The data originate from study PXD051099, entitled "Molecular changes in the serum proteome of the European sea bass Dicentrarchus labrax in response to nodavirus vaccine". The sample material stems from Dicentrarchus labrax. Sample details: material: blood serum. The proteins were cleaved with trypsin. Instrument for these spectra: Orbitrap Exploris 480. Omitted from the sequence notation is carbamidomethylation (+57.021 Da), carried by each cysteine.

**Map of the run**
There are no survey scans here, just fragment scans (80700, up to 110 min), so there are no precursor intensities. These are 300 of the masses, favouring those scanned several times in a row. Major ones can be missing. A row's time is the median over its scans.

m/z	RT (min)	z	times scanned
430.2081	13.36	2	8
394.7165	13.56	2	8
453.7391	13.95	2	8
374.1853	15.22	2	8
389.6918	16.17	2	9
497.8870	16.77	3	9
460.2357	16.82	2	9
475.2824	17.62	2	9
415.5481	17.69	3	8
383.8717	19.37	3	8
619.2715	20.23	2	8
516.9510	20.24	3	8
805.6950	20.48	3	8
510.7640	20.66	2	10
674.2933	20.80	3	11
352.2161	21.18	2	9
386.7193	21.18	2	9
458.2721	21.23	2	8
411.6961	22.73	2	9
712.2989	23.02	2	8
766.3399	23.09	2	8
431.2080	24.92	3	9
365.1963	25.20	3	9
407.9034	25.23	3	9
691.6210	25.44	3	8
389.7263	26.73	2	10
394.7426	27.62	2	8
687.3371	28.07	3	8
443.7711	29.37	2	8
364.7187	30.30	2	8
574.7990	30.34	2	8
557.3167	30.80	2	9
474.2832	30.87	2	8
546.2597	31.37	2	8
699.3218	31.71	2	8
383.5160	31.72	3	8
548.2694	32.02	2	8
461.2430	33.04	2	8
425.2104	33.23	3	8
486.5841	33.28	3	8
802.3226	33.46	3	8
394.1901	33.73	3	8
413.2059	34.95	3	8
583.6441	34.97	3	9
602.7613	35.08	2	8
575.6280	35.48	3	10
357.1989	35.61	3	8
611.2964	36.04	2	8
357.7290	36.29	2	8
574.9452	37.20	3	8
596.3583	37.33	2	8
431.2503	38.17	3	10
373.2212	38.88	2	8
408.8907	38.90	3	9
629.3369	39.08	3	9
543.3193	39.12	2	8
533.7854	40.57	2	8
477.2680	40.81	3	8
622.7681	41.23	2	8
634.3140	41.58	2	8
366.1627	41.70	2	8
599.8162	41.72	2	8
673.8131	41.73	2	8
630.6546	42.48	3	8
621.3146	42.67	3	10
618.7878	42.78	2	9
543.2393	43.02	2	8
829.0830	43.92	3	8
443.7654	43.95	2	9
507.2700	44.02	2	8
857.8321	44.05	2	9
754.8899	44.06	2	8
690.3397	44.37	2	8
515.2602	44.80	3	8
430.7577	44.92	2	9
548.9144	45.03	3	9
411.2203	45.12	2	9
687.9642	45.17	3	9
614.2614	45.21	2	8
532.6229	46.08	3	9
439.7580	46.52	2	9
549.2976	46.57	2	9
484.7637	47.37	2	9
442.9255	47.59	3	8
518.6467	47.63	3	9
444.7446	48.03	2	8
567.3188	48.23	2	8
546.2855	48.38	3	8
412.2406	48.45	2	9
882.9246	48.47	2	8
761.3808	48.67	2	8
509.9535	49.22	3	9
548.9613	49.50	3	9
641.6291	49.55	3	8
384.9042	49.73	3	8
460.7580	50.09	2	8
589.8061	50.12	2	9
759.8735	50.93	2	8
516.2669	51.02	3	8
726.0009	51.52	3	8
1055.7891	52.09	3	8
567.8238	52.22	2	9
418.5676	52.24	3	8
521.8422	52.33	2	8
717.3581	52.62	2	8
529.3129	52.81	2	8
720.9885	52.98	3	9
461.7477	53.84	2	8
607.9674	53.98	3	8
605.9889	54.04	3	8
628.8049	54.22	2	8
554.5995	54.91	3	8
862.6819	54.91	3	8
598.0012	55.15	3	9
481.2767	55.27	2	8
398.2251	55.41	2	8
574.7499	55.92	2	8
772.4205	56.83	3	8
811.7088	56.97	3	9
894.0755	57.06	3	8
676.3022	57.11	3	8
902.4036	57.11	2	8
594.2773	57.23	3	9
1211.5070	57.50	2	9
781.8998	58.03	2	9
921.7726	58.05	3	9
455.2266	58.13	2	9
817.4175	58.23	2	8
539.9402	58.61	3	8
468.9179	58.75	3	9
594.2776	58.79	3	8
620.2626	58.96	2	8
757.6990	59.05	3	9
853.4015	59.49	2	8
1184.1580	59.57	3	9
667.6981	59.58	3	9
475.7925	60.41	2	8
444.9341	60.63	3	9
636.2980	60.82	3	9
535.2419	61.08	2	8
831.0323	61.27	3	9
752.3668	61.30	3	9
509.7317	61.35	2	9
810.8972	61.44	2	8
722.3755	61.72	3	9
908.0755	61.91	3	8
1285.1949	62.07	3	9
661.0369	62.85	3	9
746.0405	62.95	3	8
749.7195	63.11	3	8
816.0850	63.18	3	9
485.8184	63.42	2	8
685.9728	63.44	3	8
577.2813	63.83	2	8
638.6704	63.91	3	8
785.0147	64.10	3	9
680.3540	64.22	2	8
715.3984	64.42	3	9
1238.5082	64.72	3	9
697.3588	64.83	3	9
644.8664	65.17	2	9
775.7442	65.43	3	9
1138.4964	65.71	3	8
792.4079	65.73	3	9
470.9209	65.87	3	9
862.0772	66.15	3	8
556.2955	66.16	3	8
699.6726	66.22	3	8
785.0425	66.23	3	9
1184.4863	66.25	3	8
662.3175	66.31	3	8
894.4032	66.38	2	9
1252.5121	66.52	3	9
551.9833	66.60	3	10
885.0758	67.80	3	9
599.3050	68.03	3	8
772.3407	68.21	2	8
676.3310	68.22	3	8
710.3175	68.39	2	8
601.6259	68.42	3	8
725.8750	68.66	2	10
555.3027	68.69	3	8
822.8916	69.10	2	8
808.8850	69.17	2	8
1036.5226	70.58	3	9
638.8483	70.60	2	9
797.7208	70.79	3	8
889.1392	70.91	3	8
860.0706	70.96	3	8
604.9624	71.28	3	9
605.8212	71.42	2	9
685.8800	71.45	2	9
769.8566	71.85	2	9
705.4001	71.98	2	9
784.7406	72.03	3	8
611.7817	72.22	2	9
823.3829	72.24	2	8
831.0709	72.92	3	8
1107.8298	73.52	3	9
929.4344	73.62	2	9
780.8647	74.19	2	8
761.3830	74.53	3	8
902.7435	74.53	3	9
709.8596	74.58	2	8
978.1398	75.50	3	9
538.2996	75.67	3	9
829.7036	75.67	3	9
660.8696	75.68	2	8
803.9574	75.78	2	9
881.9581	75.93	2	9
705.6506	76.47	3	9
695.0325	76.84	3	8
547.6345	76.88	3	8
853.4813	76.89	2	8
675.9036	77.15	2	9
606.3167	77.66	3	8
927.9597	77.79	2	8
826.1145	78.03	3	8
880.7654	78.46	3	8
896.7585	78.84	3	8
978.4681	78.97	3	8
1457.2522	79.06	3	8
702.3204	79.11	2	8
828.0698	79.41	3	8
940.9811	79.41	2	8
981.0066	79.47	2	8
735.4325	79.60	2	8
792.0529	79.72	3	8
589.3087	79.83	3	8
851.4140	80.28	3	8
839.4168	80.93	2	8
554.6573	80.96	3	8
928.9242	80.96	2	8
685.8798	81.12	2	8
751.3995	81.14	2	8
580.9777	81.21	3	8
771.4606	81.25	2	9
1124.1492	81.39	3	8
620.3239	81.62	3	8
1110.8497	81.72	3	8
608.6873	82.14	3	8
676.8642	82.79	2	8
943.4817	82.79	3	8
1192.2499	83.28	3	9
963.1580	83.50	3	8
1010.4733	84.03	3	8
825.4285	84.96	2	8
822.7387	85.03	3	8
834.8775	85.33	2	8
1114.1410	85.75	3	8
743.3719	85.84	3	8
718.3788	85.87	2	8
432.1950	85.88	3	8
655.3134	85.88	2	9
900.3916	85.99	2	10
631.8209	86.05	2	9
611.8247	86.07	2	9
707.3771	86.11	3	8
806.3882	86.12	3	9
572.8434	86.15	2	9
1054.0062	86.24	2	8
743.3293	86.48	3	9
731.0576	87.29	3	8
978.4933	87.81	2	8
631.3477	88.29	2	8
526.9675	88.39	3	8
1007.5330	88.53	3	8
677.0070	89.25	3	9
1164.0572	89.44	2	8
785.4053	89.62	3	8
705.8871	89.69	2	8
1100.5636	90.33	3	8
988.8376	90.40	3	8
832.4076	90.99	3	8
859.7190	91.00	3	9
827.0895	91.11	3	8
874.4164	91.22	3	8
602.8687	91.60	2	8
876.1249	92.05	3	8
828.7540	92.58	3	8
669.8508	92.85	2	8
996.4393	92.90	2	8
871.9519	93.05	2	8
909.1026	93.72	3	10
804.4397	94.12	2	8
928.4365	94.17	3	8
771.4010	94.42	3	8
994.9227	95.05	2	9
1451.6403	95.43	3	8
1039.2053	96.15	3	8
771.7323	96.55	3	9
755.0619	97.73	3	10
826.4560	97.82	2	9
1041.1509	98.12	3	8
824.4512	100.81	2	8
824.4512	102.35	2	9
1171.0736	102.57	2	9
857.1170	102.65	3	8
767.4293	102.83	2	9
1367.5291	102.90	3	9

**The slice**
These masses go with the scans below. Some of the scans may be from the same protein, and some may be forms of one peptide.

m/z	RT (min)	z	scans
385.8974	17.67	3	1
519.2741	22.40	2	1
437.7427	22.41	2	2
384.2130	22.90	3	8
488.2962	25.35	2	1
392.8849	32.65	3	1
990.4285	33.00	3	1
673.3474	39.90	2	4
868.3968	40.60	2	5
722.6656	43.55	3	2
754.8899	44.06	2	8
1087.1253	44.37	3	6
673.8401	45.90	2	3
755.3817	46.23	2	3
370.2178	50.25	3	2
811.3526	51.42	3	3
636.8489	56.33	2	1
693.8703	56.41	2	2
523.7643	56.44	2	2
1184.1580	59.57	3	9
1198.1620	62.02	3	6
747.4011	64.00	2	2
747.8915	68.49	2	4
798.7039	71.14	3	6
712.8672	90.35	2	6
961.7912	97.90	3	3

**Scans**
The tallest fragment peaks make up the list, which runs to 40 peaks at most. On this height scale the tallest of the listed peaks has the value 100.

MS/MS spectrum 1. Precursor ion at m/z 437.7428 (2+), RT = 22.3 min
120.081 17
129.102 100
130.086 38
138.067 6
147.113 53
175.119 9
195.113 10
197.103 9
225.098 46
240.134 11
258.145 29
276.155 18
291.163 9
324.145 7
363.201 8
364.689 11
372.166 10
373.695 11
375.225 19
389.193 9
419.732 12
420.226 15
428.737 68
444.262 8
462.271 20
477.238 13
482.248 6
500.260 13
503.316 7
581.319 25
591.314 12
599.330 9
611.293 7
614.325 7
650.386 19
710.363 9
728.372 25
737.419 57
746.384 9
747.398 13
Plausible peptides: {"HSFKVEK": "99%"}
Source protein: Alpha-2-macroglobulin (LOC127362165, A0A8P4G730)
Interpreted peaks: 147.113 [y1], 276.155 [y2], 375.225 [y3], 503.316 [y4], 650.386 [y5], 737.419 [y6], 225.098 [b2], 372.166 [b3], 500.260 [b4], 599.330 [b5], 728.372 [b6], 364.689 [b6(2+)], 129.102 [y1-18], 130.086 [y1-17], 258.145 [y2-18], 482.248 [b4-18], 581.319 [b5-18], 291.163 [b5-18(2+)], 710.363 [b6-18], 197.103 [a2], 428.737 [precursor-18(2+)], 363.201 [int. SFK], 462.271 [int. SFKV], 120.081 [immonium F]

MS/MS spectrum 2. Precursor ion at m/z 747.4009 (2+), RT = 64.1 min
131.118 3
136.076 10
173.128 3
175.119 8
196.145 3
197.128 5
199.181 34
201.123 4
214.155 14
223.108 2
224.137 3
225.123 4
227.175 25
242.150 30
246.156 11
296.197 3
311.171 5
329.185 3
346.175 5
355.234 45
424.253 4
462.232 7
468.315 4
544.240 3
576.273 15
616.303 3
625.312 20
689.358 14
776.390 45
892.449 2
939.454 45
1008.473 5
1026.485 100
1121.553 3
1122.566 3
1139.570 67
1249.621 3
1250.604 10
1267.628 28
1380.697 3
Plausible peptides: {"ILQLSYSLNSEAR": "99%"}
Source protein: Alpha-2-macroglobulin (LOC127362165, A0A8P4G730)
Interpreted peaks: 175.119 [y1], 246.156 [y2], 462.232 [y4], 576.273 [y5], 689.358 [y6], 776.390 [y7], 939.454 [y8], 1026.485 [y9], 1139.570 [y10], 1267.628 [y11], 227.175 [b2], 355.234 [b3], 468.315 [b4], 1008.473 [y9-18], 1121.553 [y10-18], 1249.621 [y11-18], 1250.604 [y11-17], 625.312 [y11-18(2+)], 199.181 [a2], 173.128 [int. LS-28], 201.123 [int. LS], 214.155 [int. LQ-28], 242.150 [int. LQ], 136.076 [immonium Y], 1122.566 [y10-18+i]

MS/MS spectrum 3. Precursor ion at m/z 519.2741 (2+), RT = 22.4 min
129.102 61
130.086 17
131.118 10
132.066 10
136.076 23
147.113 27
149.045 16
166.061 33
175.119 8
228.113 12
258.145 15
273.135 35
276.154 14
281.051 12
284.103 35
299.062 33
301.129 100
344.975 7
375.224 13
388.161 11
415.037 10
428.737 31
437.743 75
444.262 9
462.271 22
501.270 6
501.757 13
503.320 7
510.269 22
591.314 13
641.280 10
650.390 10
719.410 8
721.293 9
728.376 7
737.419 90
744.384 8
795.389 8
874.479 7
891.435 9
Against scan 1, this peptide measures about 163.06 Da heavier. The peaks in common include that scan's y1, y2, y3, y4, y5 and y6. Shifted by that mass: that scan's b2 to 388.161 (b3 here), b6 to 891.435 (b7 here).
Plausible peptides: {"YHSFKVEK": "99%"}
Source protein: Alpha-2-macroglobulin (LOC127362165, A0A8P4G730)
Interpreted peaks: 147.113 [y1], 276.154 [y2], 375.224 [y3], 503.320 [y4], 650.390 [y5], 737.419 [y6], 874.479 [y7], 437.743 [y7(2+)], 301.129 [b2], 388.161 [b3], 891.435 [b7], 129.102 [y1-18], 130.086 [y1-17], 258.145 [y2-18], 719.410 [y6-18], 428.737 [y7-18(2+)], 744.384 [b6-18], 273.135 [a2], 510.269 [precursor-18(2+)], 462.271 [int. SFKV], 136.076 [immonium Y]

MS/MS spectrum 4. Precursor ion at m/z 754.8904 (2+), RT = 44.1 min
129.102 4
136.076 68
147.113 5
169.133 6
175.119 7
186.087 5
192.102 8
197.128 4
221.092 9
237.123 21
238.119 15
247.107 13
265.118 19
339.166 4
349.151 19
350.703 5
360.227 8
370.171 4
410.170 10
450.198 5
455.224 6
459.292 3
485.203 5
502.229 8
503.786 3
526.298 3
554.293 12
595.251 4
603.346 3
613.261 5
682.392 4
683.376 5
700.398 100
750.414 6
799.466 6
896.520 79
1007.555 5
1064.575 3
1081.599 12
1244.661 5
Plausible peptides: {"YTYGQPVPGSVNVK": "99%"}
Source protein: Alpha-2-macroglobulin (LOC127362165, A0A8P4G730)
Interpreted peaks: 147.113 [y1], 360.227 [y3], 459.292 [y4], 603.346 [y6], 700.398 [y7], 350.703 [y7(2+)], 799.466 [y8], 896.520 [y9], 1081.599 [y11], 1244.661 [y12], 265.118 [b2], 485.203 [b4], 613.261 [b5], 129.102 [y1-18], 682.392 [y7-18], 683.376 [y7-17], 1007.555 [y10-17], 503.786 [y10-18(2+)], 1064.575 [y11-17], 247.107 [b2-18], 410.170 [b3-18], 595.251 [b5-18], 237.123 [a2], 169.133 [int. PV-28], 186.087 [int. GQ], 197.128 [int. PV], 221.092 [int. YG], 349.151 [int. YGQ], 450.198 [int. TYGQ], 455.224 [int. PGSVN], 554.293 [int. PGSVNV], 136.076 [immonium Y]

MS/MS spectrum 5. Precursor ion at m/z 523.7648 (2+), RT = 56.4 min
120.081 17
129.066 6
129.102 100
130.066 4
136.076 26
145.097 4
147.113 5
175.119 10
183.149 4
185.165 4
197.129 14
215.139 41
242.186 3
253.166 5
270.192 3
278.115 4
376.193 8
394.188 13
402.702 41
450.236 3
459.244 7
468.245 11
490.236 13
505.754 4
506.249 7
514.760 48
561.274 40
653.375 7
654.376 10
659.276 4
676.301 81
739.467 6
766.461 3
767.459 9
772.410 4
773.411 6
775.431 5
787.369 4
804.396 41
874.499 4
Plausible peptides: {"EIKDANSNR": "99%"}
Source protein: Alpha-2-macroglobulin (LOC127362165, A0A8P4G730)
Interpreted peaks: 175.119 [y1], 376.193 [y3], 490.236 [y4], 561.274 [y5], 676.301 [y6], 804.396 [y7], 402.702 [y7(2+)], 459.244 [y8(2+)], 659.276 [y6-17], 787.369 [y7-17], 394.188 [y7-17(2+)], 450.236 [y8-18(2+)], 468.245 [b4-18], 215.139 [a2], 514.760 [precursor-18(2+)], 242.186 [int. IK]

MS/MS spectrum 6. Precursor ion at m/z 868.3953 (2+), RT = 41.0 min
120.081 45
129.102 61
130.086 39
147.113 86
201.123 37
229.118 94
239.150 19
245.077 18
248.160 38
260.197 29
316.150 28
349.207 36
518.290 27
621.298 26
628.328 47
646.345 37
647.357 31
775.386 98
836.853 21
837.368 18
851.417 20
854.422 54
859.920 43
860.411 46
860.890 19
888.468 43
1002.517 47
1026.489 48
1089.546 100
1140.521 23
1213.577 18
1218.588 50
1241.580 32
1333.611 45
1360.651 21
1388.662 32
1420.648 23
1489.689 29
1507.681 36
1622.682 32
Plausible peptides: {"IDSSDESNIEQEEIK": "99%"}
Source protein: Alpha-2-macroglobulin (LOC127362165, A0A8P4G730)
Interpreted peaks: 147.113 [y1], 260.197 [y2], 518.290 [y4], 646.345 [y5], 775.386 [y6], 888.468 [y7], 1002.517 [y8], 1089.546 [y9], 1218.588 [y10], 1333.611 [y11], 1420.648 [y12], 1507.681 [y13], 1622.682 [y14], 229.118 [b2], 316.150 [b3], 129.102 [y1-18], 130.086 [y1-17], 628.328 [y5-18], 1489.689 [y13-18], 201.123 [a2], 245.077 [int. DE]

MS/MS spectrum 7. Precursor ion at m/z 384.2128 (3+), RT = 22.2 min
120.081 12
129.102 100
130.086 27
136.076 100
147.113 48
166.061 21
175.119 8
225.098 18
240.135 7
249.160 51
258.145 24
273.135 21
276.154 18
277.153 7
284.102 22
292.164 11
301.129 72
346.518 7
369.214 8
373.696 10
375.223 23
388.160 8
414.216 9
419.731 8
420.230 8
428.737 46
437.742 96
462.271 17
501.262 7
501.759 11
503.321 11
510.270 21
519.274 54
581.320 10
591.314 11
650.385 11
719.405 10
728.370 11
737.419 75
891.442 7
Compared with scan 3, this peptide measures about 113.08 Da heavier. Recurring here: that scan's y1, y2, y3, y4, y5, y6 and y7(2+). Moved by the same mass: that scan's b2 to 414.216 (b3 here).
Plausible peptides: {"LYHSFKVEK": "99%"}
Source protein: Alpha-2-macroglobulin (LOC127362165, A0A8P4G730)
Interpreted peaks: 147.113 [y1], 276.154 [y2], 375.223 [y3], 503.321 [y4], 650.385 [y5], 737.419 [y6], 369.214 [y6(2+)], 437.742 [y7(2+)], 292.164 [y7(3+)], 519.274 [y8(2+)], 346.518 [y8(3+)], 277.153 [b2], 414.216 [b3], 129.102 [y1-18], 130.086 [y1-17], 258.145 [y2-18], 719.405 [y6-18], 428.737 [y7-18(2+)], 510.270 [y8-18(2+)], 249.160 [a2], 225.098 [int. HS], 273.135 [int. YH-28], 301.129 [int. YH], 388.160 [int. YHS], 462.271 [int. SFKV], 120.081 [immonium F], 136.076 [immonium Y]

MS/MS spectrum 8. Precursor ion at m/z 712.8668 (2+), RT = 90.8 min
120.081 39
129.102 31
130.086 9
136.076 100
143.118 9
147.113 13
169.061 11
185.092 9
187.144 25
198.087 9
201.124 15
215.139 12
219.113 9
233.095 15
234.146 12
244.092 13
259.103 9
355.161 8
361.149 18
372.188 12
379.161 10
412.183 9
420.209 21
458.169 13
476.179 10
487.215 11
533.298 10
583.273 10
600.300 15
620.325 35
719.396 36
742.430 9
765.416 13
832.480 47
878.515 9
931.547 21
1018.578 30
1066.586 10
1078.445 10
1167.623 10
Plausible peptides: {"EGGYSVIVSIGESK": "99%"}
Source protein: Alpha-2-macroglobulin (LOC127362165, A0A8P4G730)
Interpreted peaks: 147.113 [y1], 234.146 [y2], 420.209 [y4], 533.298 [y5], 620.325 [y6], 719.396 [y7], 832.480 [y8], 931.547 [y9], 1018.578 [y10], 244.092 [b3], 129.102 [y1-18], 130.086 [y1-17], 169.061 [b2-18], 476.179 [b5-18], 201.124 [int. SI], 136.076 [immonium Y]

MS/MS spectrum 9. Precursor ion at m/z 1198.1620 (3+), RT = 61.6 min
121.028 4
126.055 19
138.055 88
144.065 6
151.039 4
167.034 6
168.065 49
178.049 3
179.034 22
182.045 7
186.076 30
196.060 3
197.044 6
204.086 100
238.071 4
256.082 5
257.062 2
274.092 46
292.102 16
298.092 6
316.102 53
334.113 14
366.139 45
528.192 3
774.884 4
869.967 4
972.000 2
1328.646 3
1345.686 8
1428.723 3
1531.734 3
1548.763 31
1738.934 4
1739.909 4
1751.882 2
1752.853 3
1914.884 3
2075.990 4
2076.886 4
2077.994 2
Plausible peptides: no reliable match

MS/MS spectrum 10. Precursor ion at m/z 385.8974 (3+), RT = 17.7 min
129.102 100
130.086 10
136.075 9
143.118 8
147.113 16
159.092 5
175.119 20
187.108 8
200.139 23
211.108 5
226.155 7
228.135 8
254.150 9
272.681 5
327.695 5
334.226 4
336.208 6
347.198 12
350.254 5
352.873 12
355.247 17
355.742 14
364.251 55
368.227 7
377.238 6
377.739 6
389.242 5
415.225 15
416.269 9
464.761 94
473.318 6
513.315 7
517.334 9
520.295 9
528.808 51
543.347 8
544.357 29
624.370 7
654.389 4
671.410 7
Plausible peptides: {"VKVCRPLQR": "99%"}
Source protein: Alpha-2-macroglobulin (LOC127362165, A0A8P4G730)
Interpreted peaks: 175.119 [y1], 513.315 [y4], 415.225 [y6(2+)], 464.761 [y7(2+)], 528.808 [y8(2+)], 352.873 [y8(3+)], 520.295 [y8-17(2+)]

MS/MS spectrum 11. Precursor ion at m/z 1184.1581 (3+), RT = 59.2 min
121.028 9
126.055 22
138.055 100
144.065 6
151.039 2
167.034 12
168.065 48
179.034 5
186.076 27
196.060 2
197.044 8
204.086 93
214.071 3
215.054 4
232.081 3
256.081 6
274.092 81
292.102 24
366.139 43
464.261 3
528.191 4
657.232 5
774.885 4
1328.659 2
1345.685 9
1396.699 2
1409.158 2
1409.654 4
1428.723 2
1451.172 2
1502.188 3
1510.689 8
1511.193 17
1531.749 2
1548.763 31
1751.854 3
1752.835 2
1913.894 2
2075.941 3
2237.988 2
Plausible peptides: no peptide assigned

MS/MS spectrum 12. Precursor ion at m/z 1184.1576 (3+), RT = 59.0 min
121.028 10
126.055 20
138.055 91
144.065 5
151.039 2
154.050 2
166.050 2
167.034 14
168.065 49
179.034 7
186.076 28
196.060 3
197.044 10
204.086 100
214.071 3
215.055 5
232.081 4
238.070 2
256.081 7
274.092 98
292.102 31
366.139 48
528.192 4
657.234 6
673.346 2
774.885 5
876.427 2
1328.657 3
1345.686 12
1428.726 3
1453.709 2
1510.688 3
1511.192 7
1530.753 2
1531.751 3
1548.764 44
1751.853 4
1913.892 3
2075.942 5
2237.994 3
Plausible peptides: not identified

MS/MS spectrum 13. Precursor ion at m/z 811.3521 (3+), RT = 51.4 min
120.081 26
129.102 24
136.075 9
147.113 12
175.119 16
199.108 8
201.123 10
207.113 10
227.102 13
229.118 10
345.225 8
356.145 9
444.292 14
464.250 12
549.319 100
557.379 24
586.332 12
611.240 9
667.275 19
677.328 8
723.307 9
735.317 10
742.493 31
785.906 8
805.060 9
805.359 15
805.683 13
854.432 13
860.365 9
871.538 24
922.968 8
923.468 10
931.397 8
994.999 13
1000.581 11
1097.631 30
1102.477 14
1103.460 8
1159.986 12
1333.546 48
Plausible peptides: {"IDSSDESNIEQEEIKAEVCAK and a calcium ion in place of two protons (+37.947 Da), position not fixed by the fragments": "40%"}
Source protein: Alpha-2-macroglobulin (LOC127362165, A0A8P4G730), if the peptide is right
Interpreted peaks: 147.113 [y1], 677.328 [y6], 1102.477 [y19(2+)], 735.317 [y19(3+)], 1159.986 [y20(2+)], 229.118 [b2], 129.102 [y1-18], 201.123 [a2], 805.683 [precursor-17(3+)]

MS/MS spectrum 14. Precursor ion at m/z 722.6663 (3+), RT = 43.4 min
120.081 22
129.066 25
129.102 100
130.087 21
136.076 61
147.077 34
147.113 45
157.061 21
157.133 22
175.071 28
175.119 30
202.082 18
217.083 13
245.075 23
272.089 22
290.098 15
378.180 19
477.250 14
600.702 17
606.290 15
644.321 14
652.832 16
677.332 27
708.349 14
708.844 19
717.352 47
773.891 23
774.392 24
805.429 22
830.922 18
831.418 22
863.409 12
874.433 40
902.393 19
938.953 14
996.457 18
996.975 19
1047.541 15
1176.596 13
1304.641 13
Plausible peptides: {"SSDESNIEQEEIKAEVCAK": "99%"}
Source protein: Alpha-2-macroglobulin (LOC127362165, A0A8P4G730)
Interpreted peaks: 147.113 [y1], 378.180 [y3], 477.250 [y4], 606.290 [y5], 677.332 [y6], 805.429 [y7], 1047.541 [y9], 1176.596 [y10], 1304.641 [y11], 652.832 [y11(2+)], 717.352 [y12(2+)], 773.891 [y13(2+)], 830.922 [y14(2+)], 874.433 [y15(2+)], 938.953 [y16(2+)], 996.457 [y17(2+)], 175.071 [b2], 290.098 [b3], 129.102 [y1-18], 130.087 [y1-17], 644.321 [y11-17(2+)], 708.349 [y12-18(2+)], 708.844 [y12-17(2+)], 157.061 [b2-18], 272.089 [b3-18], 147.077 [a2], 202.082 [int. SN], 217.083 [int. ES], 245.075 [int. DE], 774.392 [y13(2+)+i], 831.418 [y14(2+)+i]

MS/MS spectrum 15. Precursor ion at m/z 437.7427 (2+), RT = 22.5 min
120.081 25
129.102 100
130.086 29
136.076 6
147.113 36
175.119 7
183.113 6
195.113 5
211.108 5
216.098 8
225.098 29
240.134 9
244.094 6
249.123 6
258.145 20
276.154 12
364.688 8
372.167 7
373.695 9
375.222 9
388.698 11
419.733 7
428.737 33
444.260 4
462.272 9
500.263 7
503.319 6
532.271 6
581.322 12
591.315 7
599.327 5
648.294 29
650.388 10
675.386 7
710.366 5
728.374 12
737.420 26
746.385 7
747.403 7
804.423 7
Same precursor as scan 1 and at about the same time. Shared peaks include that scan's b6, b6(2+), y1, y2, y3, y4, y5 and y6.
Plausible peptides: {"HSFKVEK": "99%"}
Source protein: Alpha-2-macroglobulin (LOC127362165, A0A8P4G730)
Interpreted peaks: 147.113 [y1], 276.154 [y2], 375.222 [y3], 503.319 [y4], 650.388 [y5], 737.420 [y6], 225.098 [b2], 372.167 [b3], 500.263 [b4], 599.327 [b5], 728.374 [b6], 364.688 [b6(2+)], 129.102 [y1-18], 130.086 [y1-17], 258.145 [y2-18], 581.322 [b5-18], 710.366 [b6-18], 428.737 [precursor-18(2+)], 462.272 [int. SFKV], 120.081 [immonium F]

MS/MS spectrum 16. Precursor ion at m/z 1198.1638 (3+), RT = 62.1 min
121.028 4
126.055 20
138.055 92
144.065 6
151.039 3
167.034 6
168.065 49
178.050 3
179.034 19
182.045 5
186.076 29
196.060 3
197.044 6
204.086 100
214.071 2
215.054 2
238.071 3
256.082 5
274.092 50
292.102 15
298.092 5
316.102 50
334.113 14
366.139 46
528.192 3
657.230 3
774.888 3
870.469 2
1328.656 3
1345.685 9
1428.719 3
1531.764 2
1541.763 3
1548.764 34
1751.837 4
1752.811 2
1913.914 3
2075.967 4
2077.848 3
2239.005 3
Plausible peptides: unidentified

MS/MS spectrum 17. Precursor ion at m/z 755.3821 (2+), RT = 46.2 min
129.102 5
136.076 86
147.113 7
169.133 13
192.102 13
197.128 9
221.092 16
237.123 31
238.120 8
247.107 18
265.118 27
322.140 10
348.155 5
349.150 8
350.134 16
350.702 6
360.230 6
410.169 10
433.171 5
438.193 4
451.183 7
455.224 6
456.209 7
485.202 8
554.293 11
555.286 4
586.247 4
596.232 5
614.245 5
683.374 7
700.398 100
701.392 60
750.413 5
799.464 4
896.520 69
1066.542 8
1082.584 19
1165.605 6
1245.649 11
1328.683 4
Against scan 4, the neutral mass is about 0.98 Da heavier. Shared peaks include scan 4's b2, b4, y1, y7, y7(2+), y8 and y9. Moved by the same mass: scan 4's b5 to 614.245, y11 to 1082.584, y12 to 1245.649.
Plausible peptides: {"YTYGQ[+0.9840]PVPGSVNVK": "99%"}
Source protein: Alpha-2-macroglobulin (LOC127362165, A0A8P4G730)
Interpreted peaks: 147.113 [y1], 700.398 [y7], 350.702 [y7(2+)], 799.464 [y8], 896.520 [y9], 1082.584 [y11], 1245.649 [y12], 265.118 [b2], 485.202 [b4], 614.245 [b5], 129.102 [y1-18], 683.374 [y7-17], 1328.683 [y13-18], 247.107 [b2-18], 410.169 [b3-18], 596.232 [b5-18], 237.123 [a2], 586.247 [a5], 169.133 [int. PV-28], 197.128 [int. PV], 221.092 [int. YG], 322.140 [int. TYG], 350.134 [int. YGQ[+0.9840]], 451.183 [int. TYGQ[+0.9840]], 455.224 [int. PGSVN], 554.293 [int. PGSVNV], 136.076 [immonium Y]

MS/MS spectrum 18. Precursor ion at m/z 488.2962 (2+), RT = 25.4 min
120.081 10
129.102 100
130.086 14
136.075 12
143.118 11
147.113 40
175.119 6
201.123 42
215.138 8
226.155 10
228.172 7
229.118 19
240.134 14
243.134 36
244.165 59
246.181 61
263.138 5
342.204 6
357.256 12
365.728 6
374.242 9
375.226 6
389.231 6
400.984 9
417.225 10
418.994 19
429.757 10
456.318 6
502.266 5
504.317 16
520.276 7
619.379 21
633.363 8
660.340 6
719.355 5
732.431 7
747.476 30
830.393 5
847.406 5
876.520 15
Plausible peptides: {"VEKYVLPK": "99%"}
Source protein: Alpha-2-macroglobulin (LOC127362165, A0A8P4G730)
Interpreted peaks: 147.113 [y1], 244.165 [y2], 456.318 [y4], 619.379 [y5], 747.476 [y6], 374.242 [y6(2+)], 876.520 [y7], 229.118 [b2], 520.276 [b4], 732.431 [b6], 129.102 [y1-18], 130.086 [y1-17], 226.155 [y2-18], 365.728 [y6-17(2+)], 429.757 [y7-18(2+)], 502.266 [b4-18], 201.123 [a2], 263.138 [int. YV], 504.317 [int. KYVL], 136.075 [immonium Y]

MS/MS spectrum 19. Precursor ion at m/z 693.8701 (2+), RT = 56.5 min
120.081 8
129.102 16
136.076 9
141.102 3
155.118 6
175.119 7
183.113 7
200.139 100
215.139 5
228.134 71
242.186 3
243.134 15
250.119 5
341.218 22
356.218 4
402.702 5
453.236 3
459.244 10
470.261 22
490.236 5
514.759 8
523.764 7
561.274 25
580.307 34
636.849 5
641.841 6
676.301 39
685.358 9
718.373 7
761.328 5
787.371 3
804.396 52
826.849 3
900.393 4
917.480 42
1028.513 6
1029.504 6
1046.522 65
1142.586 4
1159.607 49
Compared with scan 5, the neutral mass is about 340.21 Da heavier. Shared peaks include scan 5's y1, y4, y5, y6, y7, y7(2+) and y8(2+).
Plausible peptides: {"NIIEIKDANSNR": "99%"}
Source protein: Alpha-2-macroglobulin (LOC127362165, A0A8P4G730)
Interpreted peaks: 175.119 [y1], 490.236 [y4], 561.274 [y5], 676.301 [y6], 804.396 [y7], 402.702 [y7(2+)], 917.480 [y8], 459.244 [y8(2+)], 1046.522 [y9], 523.764 [y9(2+)], 1159.607 [y10], 580.307 [y10(2+)], 636.849 [y11(2+)], 228.134 [b2], 341.218 [b3], 470.261 [b4], 787.371 [y7-17], 1028.513 [y9-18], 1029.504 [y9-17], 514.759 [y9-18(2+)], 1142.586 [y10-17], 453.236 [b4-17], 200.139 [a2], 685.358 [precursor-17(2+)], 215.139 [int. IE-28], 242.186 [int. IK], 243.134 [int. IE], 356.218 [int. IIE]

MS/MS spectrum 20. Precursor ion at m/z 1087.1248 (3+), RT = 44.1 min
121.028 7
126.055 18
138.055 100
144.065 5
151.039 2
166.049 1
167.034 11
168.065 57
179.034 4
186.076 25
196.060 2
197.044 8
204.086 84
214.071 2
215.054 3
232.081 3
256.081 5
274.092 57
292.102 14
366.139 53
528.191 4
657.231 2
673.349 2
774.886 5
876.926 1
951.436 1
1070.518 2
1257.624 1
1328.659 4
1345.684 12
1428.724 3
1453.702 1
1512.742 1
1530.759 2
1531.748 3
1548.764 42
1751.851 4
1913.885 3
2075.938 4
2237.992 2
Plausible peptides: not identified

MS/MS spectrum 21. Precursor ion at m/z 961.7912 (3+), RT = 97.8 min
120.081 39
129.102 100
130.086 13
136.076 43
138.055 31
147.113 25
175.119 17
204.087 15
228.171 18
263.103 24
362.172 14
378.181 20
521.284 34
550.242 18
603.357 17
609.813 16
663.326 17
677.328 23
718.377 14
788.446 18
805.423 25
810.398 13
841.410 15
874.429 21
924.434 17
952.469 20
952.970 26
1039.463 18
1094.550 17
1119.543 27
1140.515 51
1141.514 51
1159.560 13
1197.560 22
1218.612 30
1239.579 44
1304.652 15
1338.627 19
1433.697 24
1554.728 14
Against scan 14, the neutral mass is about 717.37 Da heavier. Recurring here: that scan's y1, y3, y6, y11 and y15(2+).
Plausible peptides: {"FDVKIDSSDESNIEQEEIKAEVCAK": "99%"}
Source protein: Alpha-2-macroglobulin (LOC127362165, A0A8P4G730)
Interpreted peaks: 147.113 [y1], 378.181 [y3], 677.328 [y6], 1304.652 [y11], 1433.697 [y12], 874.429 [y15(2+)], 1197.560 [y21(2+)], 263.103 [b2], 362.172 [b3], 603.357 [b5], 718.377 [b6], 129.102 [y1-18], 130.086 [y1-17], 1159.560 [y10-17], 120.081 [immonium F]

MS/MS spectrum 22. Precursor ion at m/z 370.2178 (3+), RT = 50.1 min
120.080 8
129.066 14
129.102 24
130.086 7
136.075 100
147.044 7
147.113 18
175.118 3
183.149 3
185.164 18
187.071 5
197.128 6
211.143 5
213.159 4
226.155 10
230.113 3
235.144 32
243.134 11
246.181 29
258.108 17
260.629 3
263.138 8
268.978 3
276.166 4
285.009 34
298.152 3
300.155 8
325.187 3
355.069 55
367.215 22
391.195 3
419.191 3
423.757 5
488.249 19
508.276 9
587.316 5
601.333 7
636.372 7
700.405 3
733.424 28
Plausible peptides: {"YVLPKFDVK": "99%"}
Source protein: Alpha-2-macroglobulin (LOC127362165, A0A8P4G730)
Interpreted peaks: 147.113 [y1], 246.181 [y2], 508.276 [y4], 636.372 [y5], 733.424 [y6], 367.215 [y6(2+)], 423.757 [y7(2+)], 263.138 [b2], 129.102 [y1-18], 130.086 [y1-17], 235.144 [a2], 183.149 [int. LP-28], 185.164 [int. VL-28], 211.143 [int. LP], 213.159 [int. VL], 226.155 [int. PK], 391.195 [int. KFD], 488.249 [int. PKFD], 587.316 [int. PKFDV], 120.080 [immonium F], 136.075 [immonium Y]

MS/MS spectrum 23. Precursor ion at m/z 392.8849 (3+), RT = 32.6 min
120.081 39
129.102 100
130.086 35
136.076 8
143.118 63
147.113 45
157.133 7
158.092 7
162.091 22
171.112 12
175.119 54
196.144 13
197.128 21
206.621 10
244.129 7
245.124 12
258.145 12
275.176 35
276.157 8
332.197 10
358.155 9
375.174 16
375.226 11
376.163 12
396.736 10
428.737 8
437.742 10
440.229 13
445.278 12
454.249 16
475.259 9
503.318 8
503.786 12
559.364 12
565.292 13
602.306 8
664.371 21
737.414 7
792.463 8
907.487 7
Against scan 7, this peptide measures about 26.02 Da heavier. The peaks in common include scan 7's y1, y2, y3, y4, y6 and y7(2+). Moved by the same mass: that scan's b3 to 440.229.
Plausible peptides: {"[+26.0157]-LYHSFKVEK": "85%"}
Source protein: Alpha-2-macroglobulin (LOC127362165, A0A8P4G730)
Interpreted peaks: 147.113 [y1], 276.157 [y2], 375.226 [y3], 503.318 [y4], 737.414 [y6], 437.742 [y7(2+)], 440.229 [b3], 129.102 [y1-18], 130.086 [y1-17], 258.145 [y2-18], 428.737 [y7-18(2+)], 275.176 [a2], 120.081 [immonium F], 136.076 [immonium Y]

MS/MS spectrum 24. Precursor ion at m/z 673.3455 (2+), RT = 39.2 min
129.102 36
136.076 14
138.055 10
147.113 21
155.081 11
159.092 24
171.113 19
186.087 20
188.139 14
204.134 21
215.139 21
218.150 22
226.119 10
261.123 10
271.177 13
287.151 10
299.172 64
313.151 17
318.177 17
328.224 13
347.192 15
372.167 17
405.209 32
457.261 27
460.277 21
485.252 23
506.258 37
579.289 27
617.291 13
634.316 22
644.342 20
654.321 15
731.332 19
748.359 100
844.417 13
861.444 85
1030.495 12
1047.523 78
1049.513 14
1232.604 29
Plausible peptides: {"IGQWLNQTSNGK": "99%"}
Source protein: Alpha-2-macroglobulin (LOC127362165, A0A8P4G730)
Interpreted peaks: 147.113 [y1], 204.134 [y2], 318.177 [y3], 405.209 [y4], 506.258 [y5], 634.316 [y6], 748.359 [y7], 861.444 [y8], 1047.523 [y9], 1232.604 [y11], 171.113 [b2], 299.172 [b3], 485.252 [b4], 129.102 [y1-18], 617.291 [y6-17], 731.332 [y7-17], 844.417 [y8-17], 1030.495 [y9-17], 579.289 [y10-18(2+)], 271.177 [a3], 186.087 [int. GQ], 372.167 [int. GQW], 159.092 [immonium W]

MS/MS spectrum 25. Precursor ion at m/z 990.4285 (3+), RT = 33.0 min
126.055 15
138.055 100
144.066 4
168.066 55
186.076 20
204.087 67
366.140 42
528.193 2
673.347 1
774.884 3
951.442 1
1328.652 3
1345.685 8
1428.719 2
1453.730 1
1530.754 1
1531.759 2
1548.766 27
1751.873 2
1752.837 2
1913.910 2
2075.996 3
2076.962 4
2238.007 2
Plausible peptides: unknown

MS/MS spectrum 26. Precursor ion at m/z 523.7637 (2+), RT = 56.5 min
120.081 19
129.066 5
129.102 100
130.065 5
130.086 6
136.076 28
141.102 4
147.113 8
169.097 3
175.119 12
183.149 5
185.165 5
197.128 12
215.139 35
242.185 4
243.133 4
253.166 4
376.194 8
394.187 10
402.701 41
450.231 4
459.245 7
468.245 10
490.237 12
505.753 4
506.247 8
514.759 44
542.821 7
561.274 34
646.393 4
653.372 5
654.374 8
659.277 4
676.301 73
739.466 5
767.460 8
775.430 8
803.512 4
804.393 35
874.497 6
Same precursor as scan 5 and at about the same time. Recurring here: scan 5's y1, y3, y4, y5, y6, y7, y7(2+) and y8(2+).
Plausible peptides: {"EIKDANSNR": "99%"}
Source protein: Alpha-2-macroglobulin (LOC127362165, A0A8P4G730)
Interpreted peaks: 175.119 [y1], 376.194 [y3], 490.237 [y4], 561.274 [y5], 676.301 [y6], 804.393 [y7], 402.701 [y7(2+)], 459.245 [y8(2+)], 243.133 [b2], 659.277 [y6-17], 394.187 [y7-17(2+)], 468.245 [b4-18], 215.139 [a2], 514.759 [precursor-18(2+)], 242.185 [int. IK]

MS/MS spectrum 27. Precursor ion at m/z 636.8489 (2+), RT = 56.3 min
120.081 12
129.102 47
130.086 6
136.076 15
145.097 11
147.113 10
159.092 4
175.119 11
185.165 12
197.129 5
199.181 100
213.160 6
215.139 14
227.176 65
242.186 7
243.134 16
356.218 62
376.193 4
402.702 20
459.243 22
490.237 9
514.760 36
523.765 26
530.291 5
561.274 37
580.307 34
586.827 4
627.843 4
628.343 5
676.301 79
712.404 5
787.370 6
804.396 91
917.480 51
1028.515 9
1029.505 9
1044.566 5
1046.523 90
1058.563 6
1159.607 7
Against scan 19, the neutral mass is about 114.04 Da lighter. Recurring here: scan 19's y7, y7(2+), y8, y8(2+), y9, y9(2+), y10 and y10(2+). Shifted by that mass: scan 19's b3 to 227.176 (b2 here), b4 to 356.218 (b3 here).
Plausible peptides: {"IIEIKDANSNR": "99%"}
Source protein: Alpha-2-macroglobulin (LOC127362165, A0A8P4G730)
Interpreted peaks: 175.119 [y1], 376.193 [y3], 490.237 [y4], 561.274 [y5], 676.301 [y6], 804.396 [y7], 402.702 [y7(2+)], 917.480 [y8], 459.243 [y8(2+)], 1046.523 [y9], 523.765 [y9(2+)], 1159.607 [y10], 580.307 [y10(2+)], 227.176 [b2], 356.218 [b3], 787.370 [y7-17], 1028.515 [y9-18], 1029.505 [y9-17], 514.760 [y9-18(2+)], 199.181 [a2], 627.843 [precursor-18(2+)], 215.139 [int. IE-28], 242.186 [int. IK], 243.134 [int. IE], 628.343 [precursor-18(2+)+i]

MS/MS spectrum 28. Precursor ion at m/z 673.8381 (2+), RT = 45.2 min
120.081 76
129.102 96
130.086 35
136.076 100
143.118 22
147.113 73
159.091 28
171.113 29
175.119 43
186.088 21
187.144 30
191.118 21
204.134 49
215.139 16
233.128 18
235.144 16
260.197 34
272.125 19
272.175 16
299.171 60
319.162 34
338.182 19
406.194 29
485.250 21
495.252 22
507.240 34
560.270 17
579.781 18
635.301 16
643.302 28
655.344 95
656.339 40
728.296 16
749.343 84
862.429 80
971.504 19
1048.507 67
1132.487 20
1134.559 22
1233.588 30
Relative to scan 24, this peptide measures about 0.99 Da heavier. Recurring here: scan 24's b2, b3, b4, y1 and y2. Moved by the same mass: scan 24's y3 to 319.162, y4 to 406.194, y5 to 507.240, y6 to 635.301, y7 to 749.343.
Plausible peptides: {"IGQWLNQTSN[+0.9840]GK": "99%"}
Source protein: Alpha-2-macroglobulin (LOC127362165, A0A8P4G730)
Interpreted peaks: 147.113 [y1], 204.134 [y2], 319.162 [y3], 406.194 [y4], 507.240 [y5], 635.301 [y6], 749.343 [y7], 862.429 [y8], 1048.507 [y9], 1233.588 [y11], 171.113 [b2], 299.171 [b3], 485.250 [b4], 129.102 [y1-18], 130.086 [y1-17], 579.781 [y10-18(2+)], 143.118 [a2], 186.088 [int. GQ], 159.091 [immonium W]

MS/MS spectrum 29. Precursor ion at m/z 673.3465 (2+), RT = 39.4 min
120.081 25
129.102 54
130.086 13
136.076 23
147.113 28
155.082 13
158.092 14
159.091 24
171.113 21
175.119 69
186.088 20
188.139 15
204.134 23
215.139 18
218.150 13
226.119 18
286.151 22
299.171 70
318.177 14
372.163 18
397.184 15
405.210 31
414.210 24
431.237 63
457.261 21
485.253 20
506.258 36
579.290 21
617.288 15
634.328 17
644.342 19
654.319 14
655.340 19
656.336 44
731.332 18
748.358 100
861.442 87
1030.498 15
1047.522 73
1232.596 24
Same precursor as scan 24 and at about the same time. Shared peaks include scan 24's y2, y3, y4, y5, y7, y8, y9 and y11.
Plausible peptides: {"IGQWLNQTSNGK": "99%"}
Source protein: Alpha-2-macroglobulin (LOC127362165, A0A8P4G730)
Interpreted peaks: 147.113 [y1], 204.134 [y2], 318.177 [y3], 405.210 [y4], 506.258 [y5], 748.358 [y7], 861.442 [y8], 1047.522 [y9], 1232.596 [y11], 171.113 [b2], 299.171 [b3], 485.253 [b4], 129.102 [y1-18], 130.086 [y1-17], 617.288 [y6-17], 731.332 [y7-17], 1030.498 [y9-17], 579.290 [y10-18(2+)], 158.092 [int. GQ-28], 186.088 [int. GQ], 159.091 [immonium W]

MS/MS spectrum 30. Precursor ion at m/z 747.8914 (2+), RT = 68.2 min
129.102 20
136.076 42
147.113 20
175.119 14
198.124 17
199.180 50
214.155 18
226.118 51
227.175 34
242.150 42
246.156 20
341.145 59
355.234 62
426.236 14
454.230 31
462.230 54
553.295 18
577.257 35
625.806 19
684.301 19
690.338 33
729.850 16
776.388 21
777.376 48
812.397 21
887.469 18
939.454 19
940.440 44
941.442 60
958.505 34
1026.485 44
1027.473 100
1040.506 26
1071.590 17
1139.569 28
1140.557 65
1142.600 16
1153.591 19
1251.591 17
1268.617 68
Against scan 2, this peptide measures about 0.98 Da heavier. Shared peaks include scan 2's b2, b3, y1, y2 and y4. Shifted by that mass: that scan's y5 to 577.257, y6 to 690.338, y7 to 777.376, y8 to 940.440, y9 to 1027.473.
Plausible peptides: {"ILQLSYSLN[+0.9840]SEAR": "99%"}
Source protein: Alpha-2-macroglobulin (LOC127362165, A0A8P4G730)
Interpreted peaks: 175.119 [y1], 246.156 [y2], 462.230 [y4], 577.257 [y5], 690.338 [y6], 777.376 [y7], 940.440 [y8], 1027.473 [y9], 1140.557 [y10], 1268.617 [y11], 227.175 [b2], 355.234 [b3], 1251.591 [y11-17], 625.806 [y11-18(2+)], 199.180 [a2], 214.155 [int. LQ-28], 242.150 [int. LQ], 136.076 [immonium Y]

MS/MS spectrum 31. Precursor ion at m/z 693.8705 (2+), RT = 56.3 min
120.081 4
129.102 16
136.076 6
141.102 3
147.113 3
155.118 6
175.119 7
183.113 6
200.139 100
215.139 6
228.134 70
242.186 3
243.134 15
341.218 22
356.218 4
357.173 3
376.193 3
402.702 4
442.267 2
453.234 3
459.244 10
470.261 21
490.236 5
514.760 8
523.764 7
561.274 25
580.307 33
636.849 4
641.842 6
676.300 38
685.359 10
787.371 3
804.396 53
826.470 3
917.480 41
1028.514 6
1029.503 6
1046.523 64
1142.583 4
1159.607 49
Same precursor as scan 19 and at about the same time. The peaks in common include that scan's y7(2+), y8, y8(2+), y9, y9(2+), y10, y10(2+) and y11(2+).
Plausible peptides: {"NIIEIKDANSNR": "99%"}
Source protein: Alpha-2-macroglobulin (LOC127362165, A0A8P4G730)
Interpreted peaks: 175.119 [y1], 376.193 [y3], 490.236 [y4], 561.274 [y5], 676.300 [y6], 804.396 [y7], 402.702 [y7(2+)], 917.480 [y8], 459.244 [y8(2+)], 1046.523 [y9], 523.764 [y9(2+)], 1159.607 [y10], 580.307 [y10(2+)], 636.849 [y11(2+)], 228.134 [b2], 341.218 [b3], 470.261 [b4], 826.470 [b7], 787.371 [y7-17], 1028.514 [y9-18], 1029.503 [y9-17], 514.760 [y9-18(2+)], 1142.583 [y10-17], 453.234 [b4-17], 200.139 [a2], 442.267 [a4], 685.359 [precursor-17(2+)], 215.139 [int. IE-28], 242.186 [int. IK], 243.134 [int. IE], 356.218 [int. IIE]

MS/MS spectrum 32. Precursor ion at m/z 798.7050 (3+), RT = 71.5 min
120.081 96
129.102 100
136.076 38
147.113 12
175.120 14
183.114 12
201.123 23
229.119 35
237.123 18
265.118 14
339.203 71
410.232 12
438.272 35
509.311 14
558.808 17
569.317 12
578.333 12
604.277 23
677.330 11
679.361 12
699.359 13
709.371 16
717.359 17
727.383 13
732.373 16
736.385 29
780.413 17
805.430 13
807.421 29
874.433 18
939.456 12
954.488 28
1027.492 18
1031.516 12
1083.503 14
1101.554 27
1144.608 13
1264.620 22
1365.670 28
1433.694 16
Against scan 14, the neutral mass is about 228.12 Da heavier. Recurring here: scan 14's y1, y6, y7, y12(2+) and y15(2+).
Plausible peptides: {"IDSSDESNIEQEEIKAEVCAK": "90%"}
Source protein: Alpha-2-macroglobulin (LOC127362165, A0A8P4G730)
Interpreted peaks: 147.113 [y1], 677.330 [y6], 805.430 [y7], 1433.694 [y12], 717.359 [y12(2+)], 874.433 [y15(2+)], 1083.503 [y19(2+)], 229.119 [b2], 129.102 [y1-18], 201.123 [a2]

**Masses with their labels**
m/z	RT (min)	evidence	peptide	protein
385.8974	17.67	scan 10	VKVCRPLQR	Alpha-2-macroglobulin (A0A8P4G730)
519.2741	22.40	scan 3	YHSFKVEK	Alpha-2-macroglobulin (A0A8P4G730)
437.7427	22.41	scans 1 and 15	HSFKVEK	Alpha-2-macroglobulin (A0A8P4G730)
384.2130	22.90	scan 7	LYHSFKVEK	Alpha-2-macroglobulin (A0A8P4G730)
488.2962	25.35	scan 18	VEKYVLPK	Alpha-2-macroglobulin (A0A8P4G730)
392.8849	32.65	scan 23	[+26.0157]-LYHSFKVEK	Alpha-2-macroglobulin (A0A8P4G730)
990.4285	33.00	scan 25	not assigned	-
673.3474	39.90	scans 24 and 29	IGQWLNQTSNGK	Alpha-2-macroglobulin (A0A8P4G730)
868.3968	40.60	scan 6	IDSSDESNIEQEEIK	Alpha-2-macroglobulin (A0A8P4G730)
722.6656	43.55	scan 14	SSDESNIEQEEIKAEVCAK	Alpha-2-macroglobulin (A0A8P4G730)
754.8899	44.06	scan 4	YTYGQPVPGSVNVK	Alpha-2-macroglobulin (A0A8P4G730)
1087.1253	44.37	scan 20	not assigned	-
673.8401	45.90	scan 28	IGQWLNQTSN[+0.9840]GK	Alpha-2-macroglobulin (A0A8P4G730)
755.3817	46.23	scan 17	YTYGQ[+0.9840]PVPGSVNVK	Alpha-2-macroglobulin (A0A8P4G730)
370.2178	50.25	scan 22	YVLPKFDVK	Alpha-2-macroglobulin (A0A8P4G730)
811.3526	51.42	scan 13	IDSSDESNIEQEEIKAEVCAK + a calcium ion in place of two protons (+37.947 Da) (site open) (only a guess)	Alpha-2-macroglobulin (A0A8P4G730), if the peptide is right
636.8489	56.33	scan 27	IIEIKDANSNR	Alpha-2-macroglobulin (A0A8P4G730)
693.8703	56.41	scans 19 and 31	NIIEIKDANSNR	Alpha-2-macroglobulin (A0A8P4G730)
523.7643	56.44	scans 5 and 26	EIKDANSNR	Alpha-2-macroglobulin (A0A8P4G730)
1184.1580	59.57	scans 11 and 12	not assigned	-
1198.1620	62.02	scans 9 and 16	not assigned	-
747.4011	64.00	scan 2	ILQLSYSLNSEAR	Alpha-2-macroglobulin (A0A8P4G730)
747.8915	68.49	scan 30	ILQLSYSLN[+0.9840]SEAR	Alpha-2-macroglobulin (A0A8P4G730)
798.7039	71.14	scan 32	IDSSDESNIEQEEIKAEVCAK	Alpha-2-macroglobulin (A0A8P4G730)
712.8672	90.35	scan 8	EGGYSVIVSIGESK	Alpha-2-macroglobulin (A0A8P4G730)
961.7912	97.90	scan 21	FDVKIDSSDESNIEQEEIKAEVCAK	Alpha-2-macroglobulin (A0A8P4G730)

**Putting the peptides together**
- Scans 1, 2, 3, 4, 5, 6, 7, 8, 10, 14, 15, 17, 18, 19, 21, 22, 23, 24, 26, 27, 28, 29, 30, 31 and 32: 17 peptides of Alpha-2-macroglobulin (LOC127362165, A0A8P4G730). These scans cover residues 161-271 of its 1460 residues. Scan 13 may belong here too.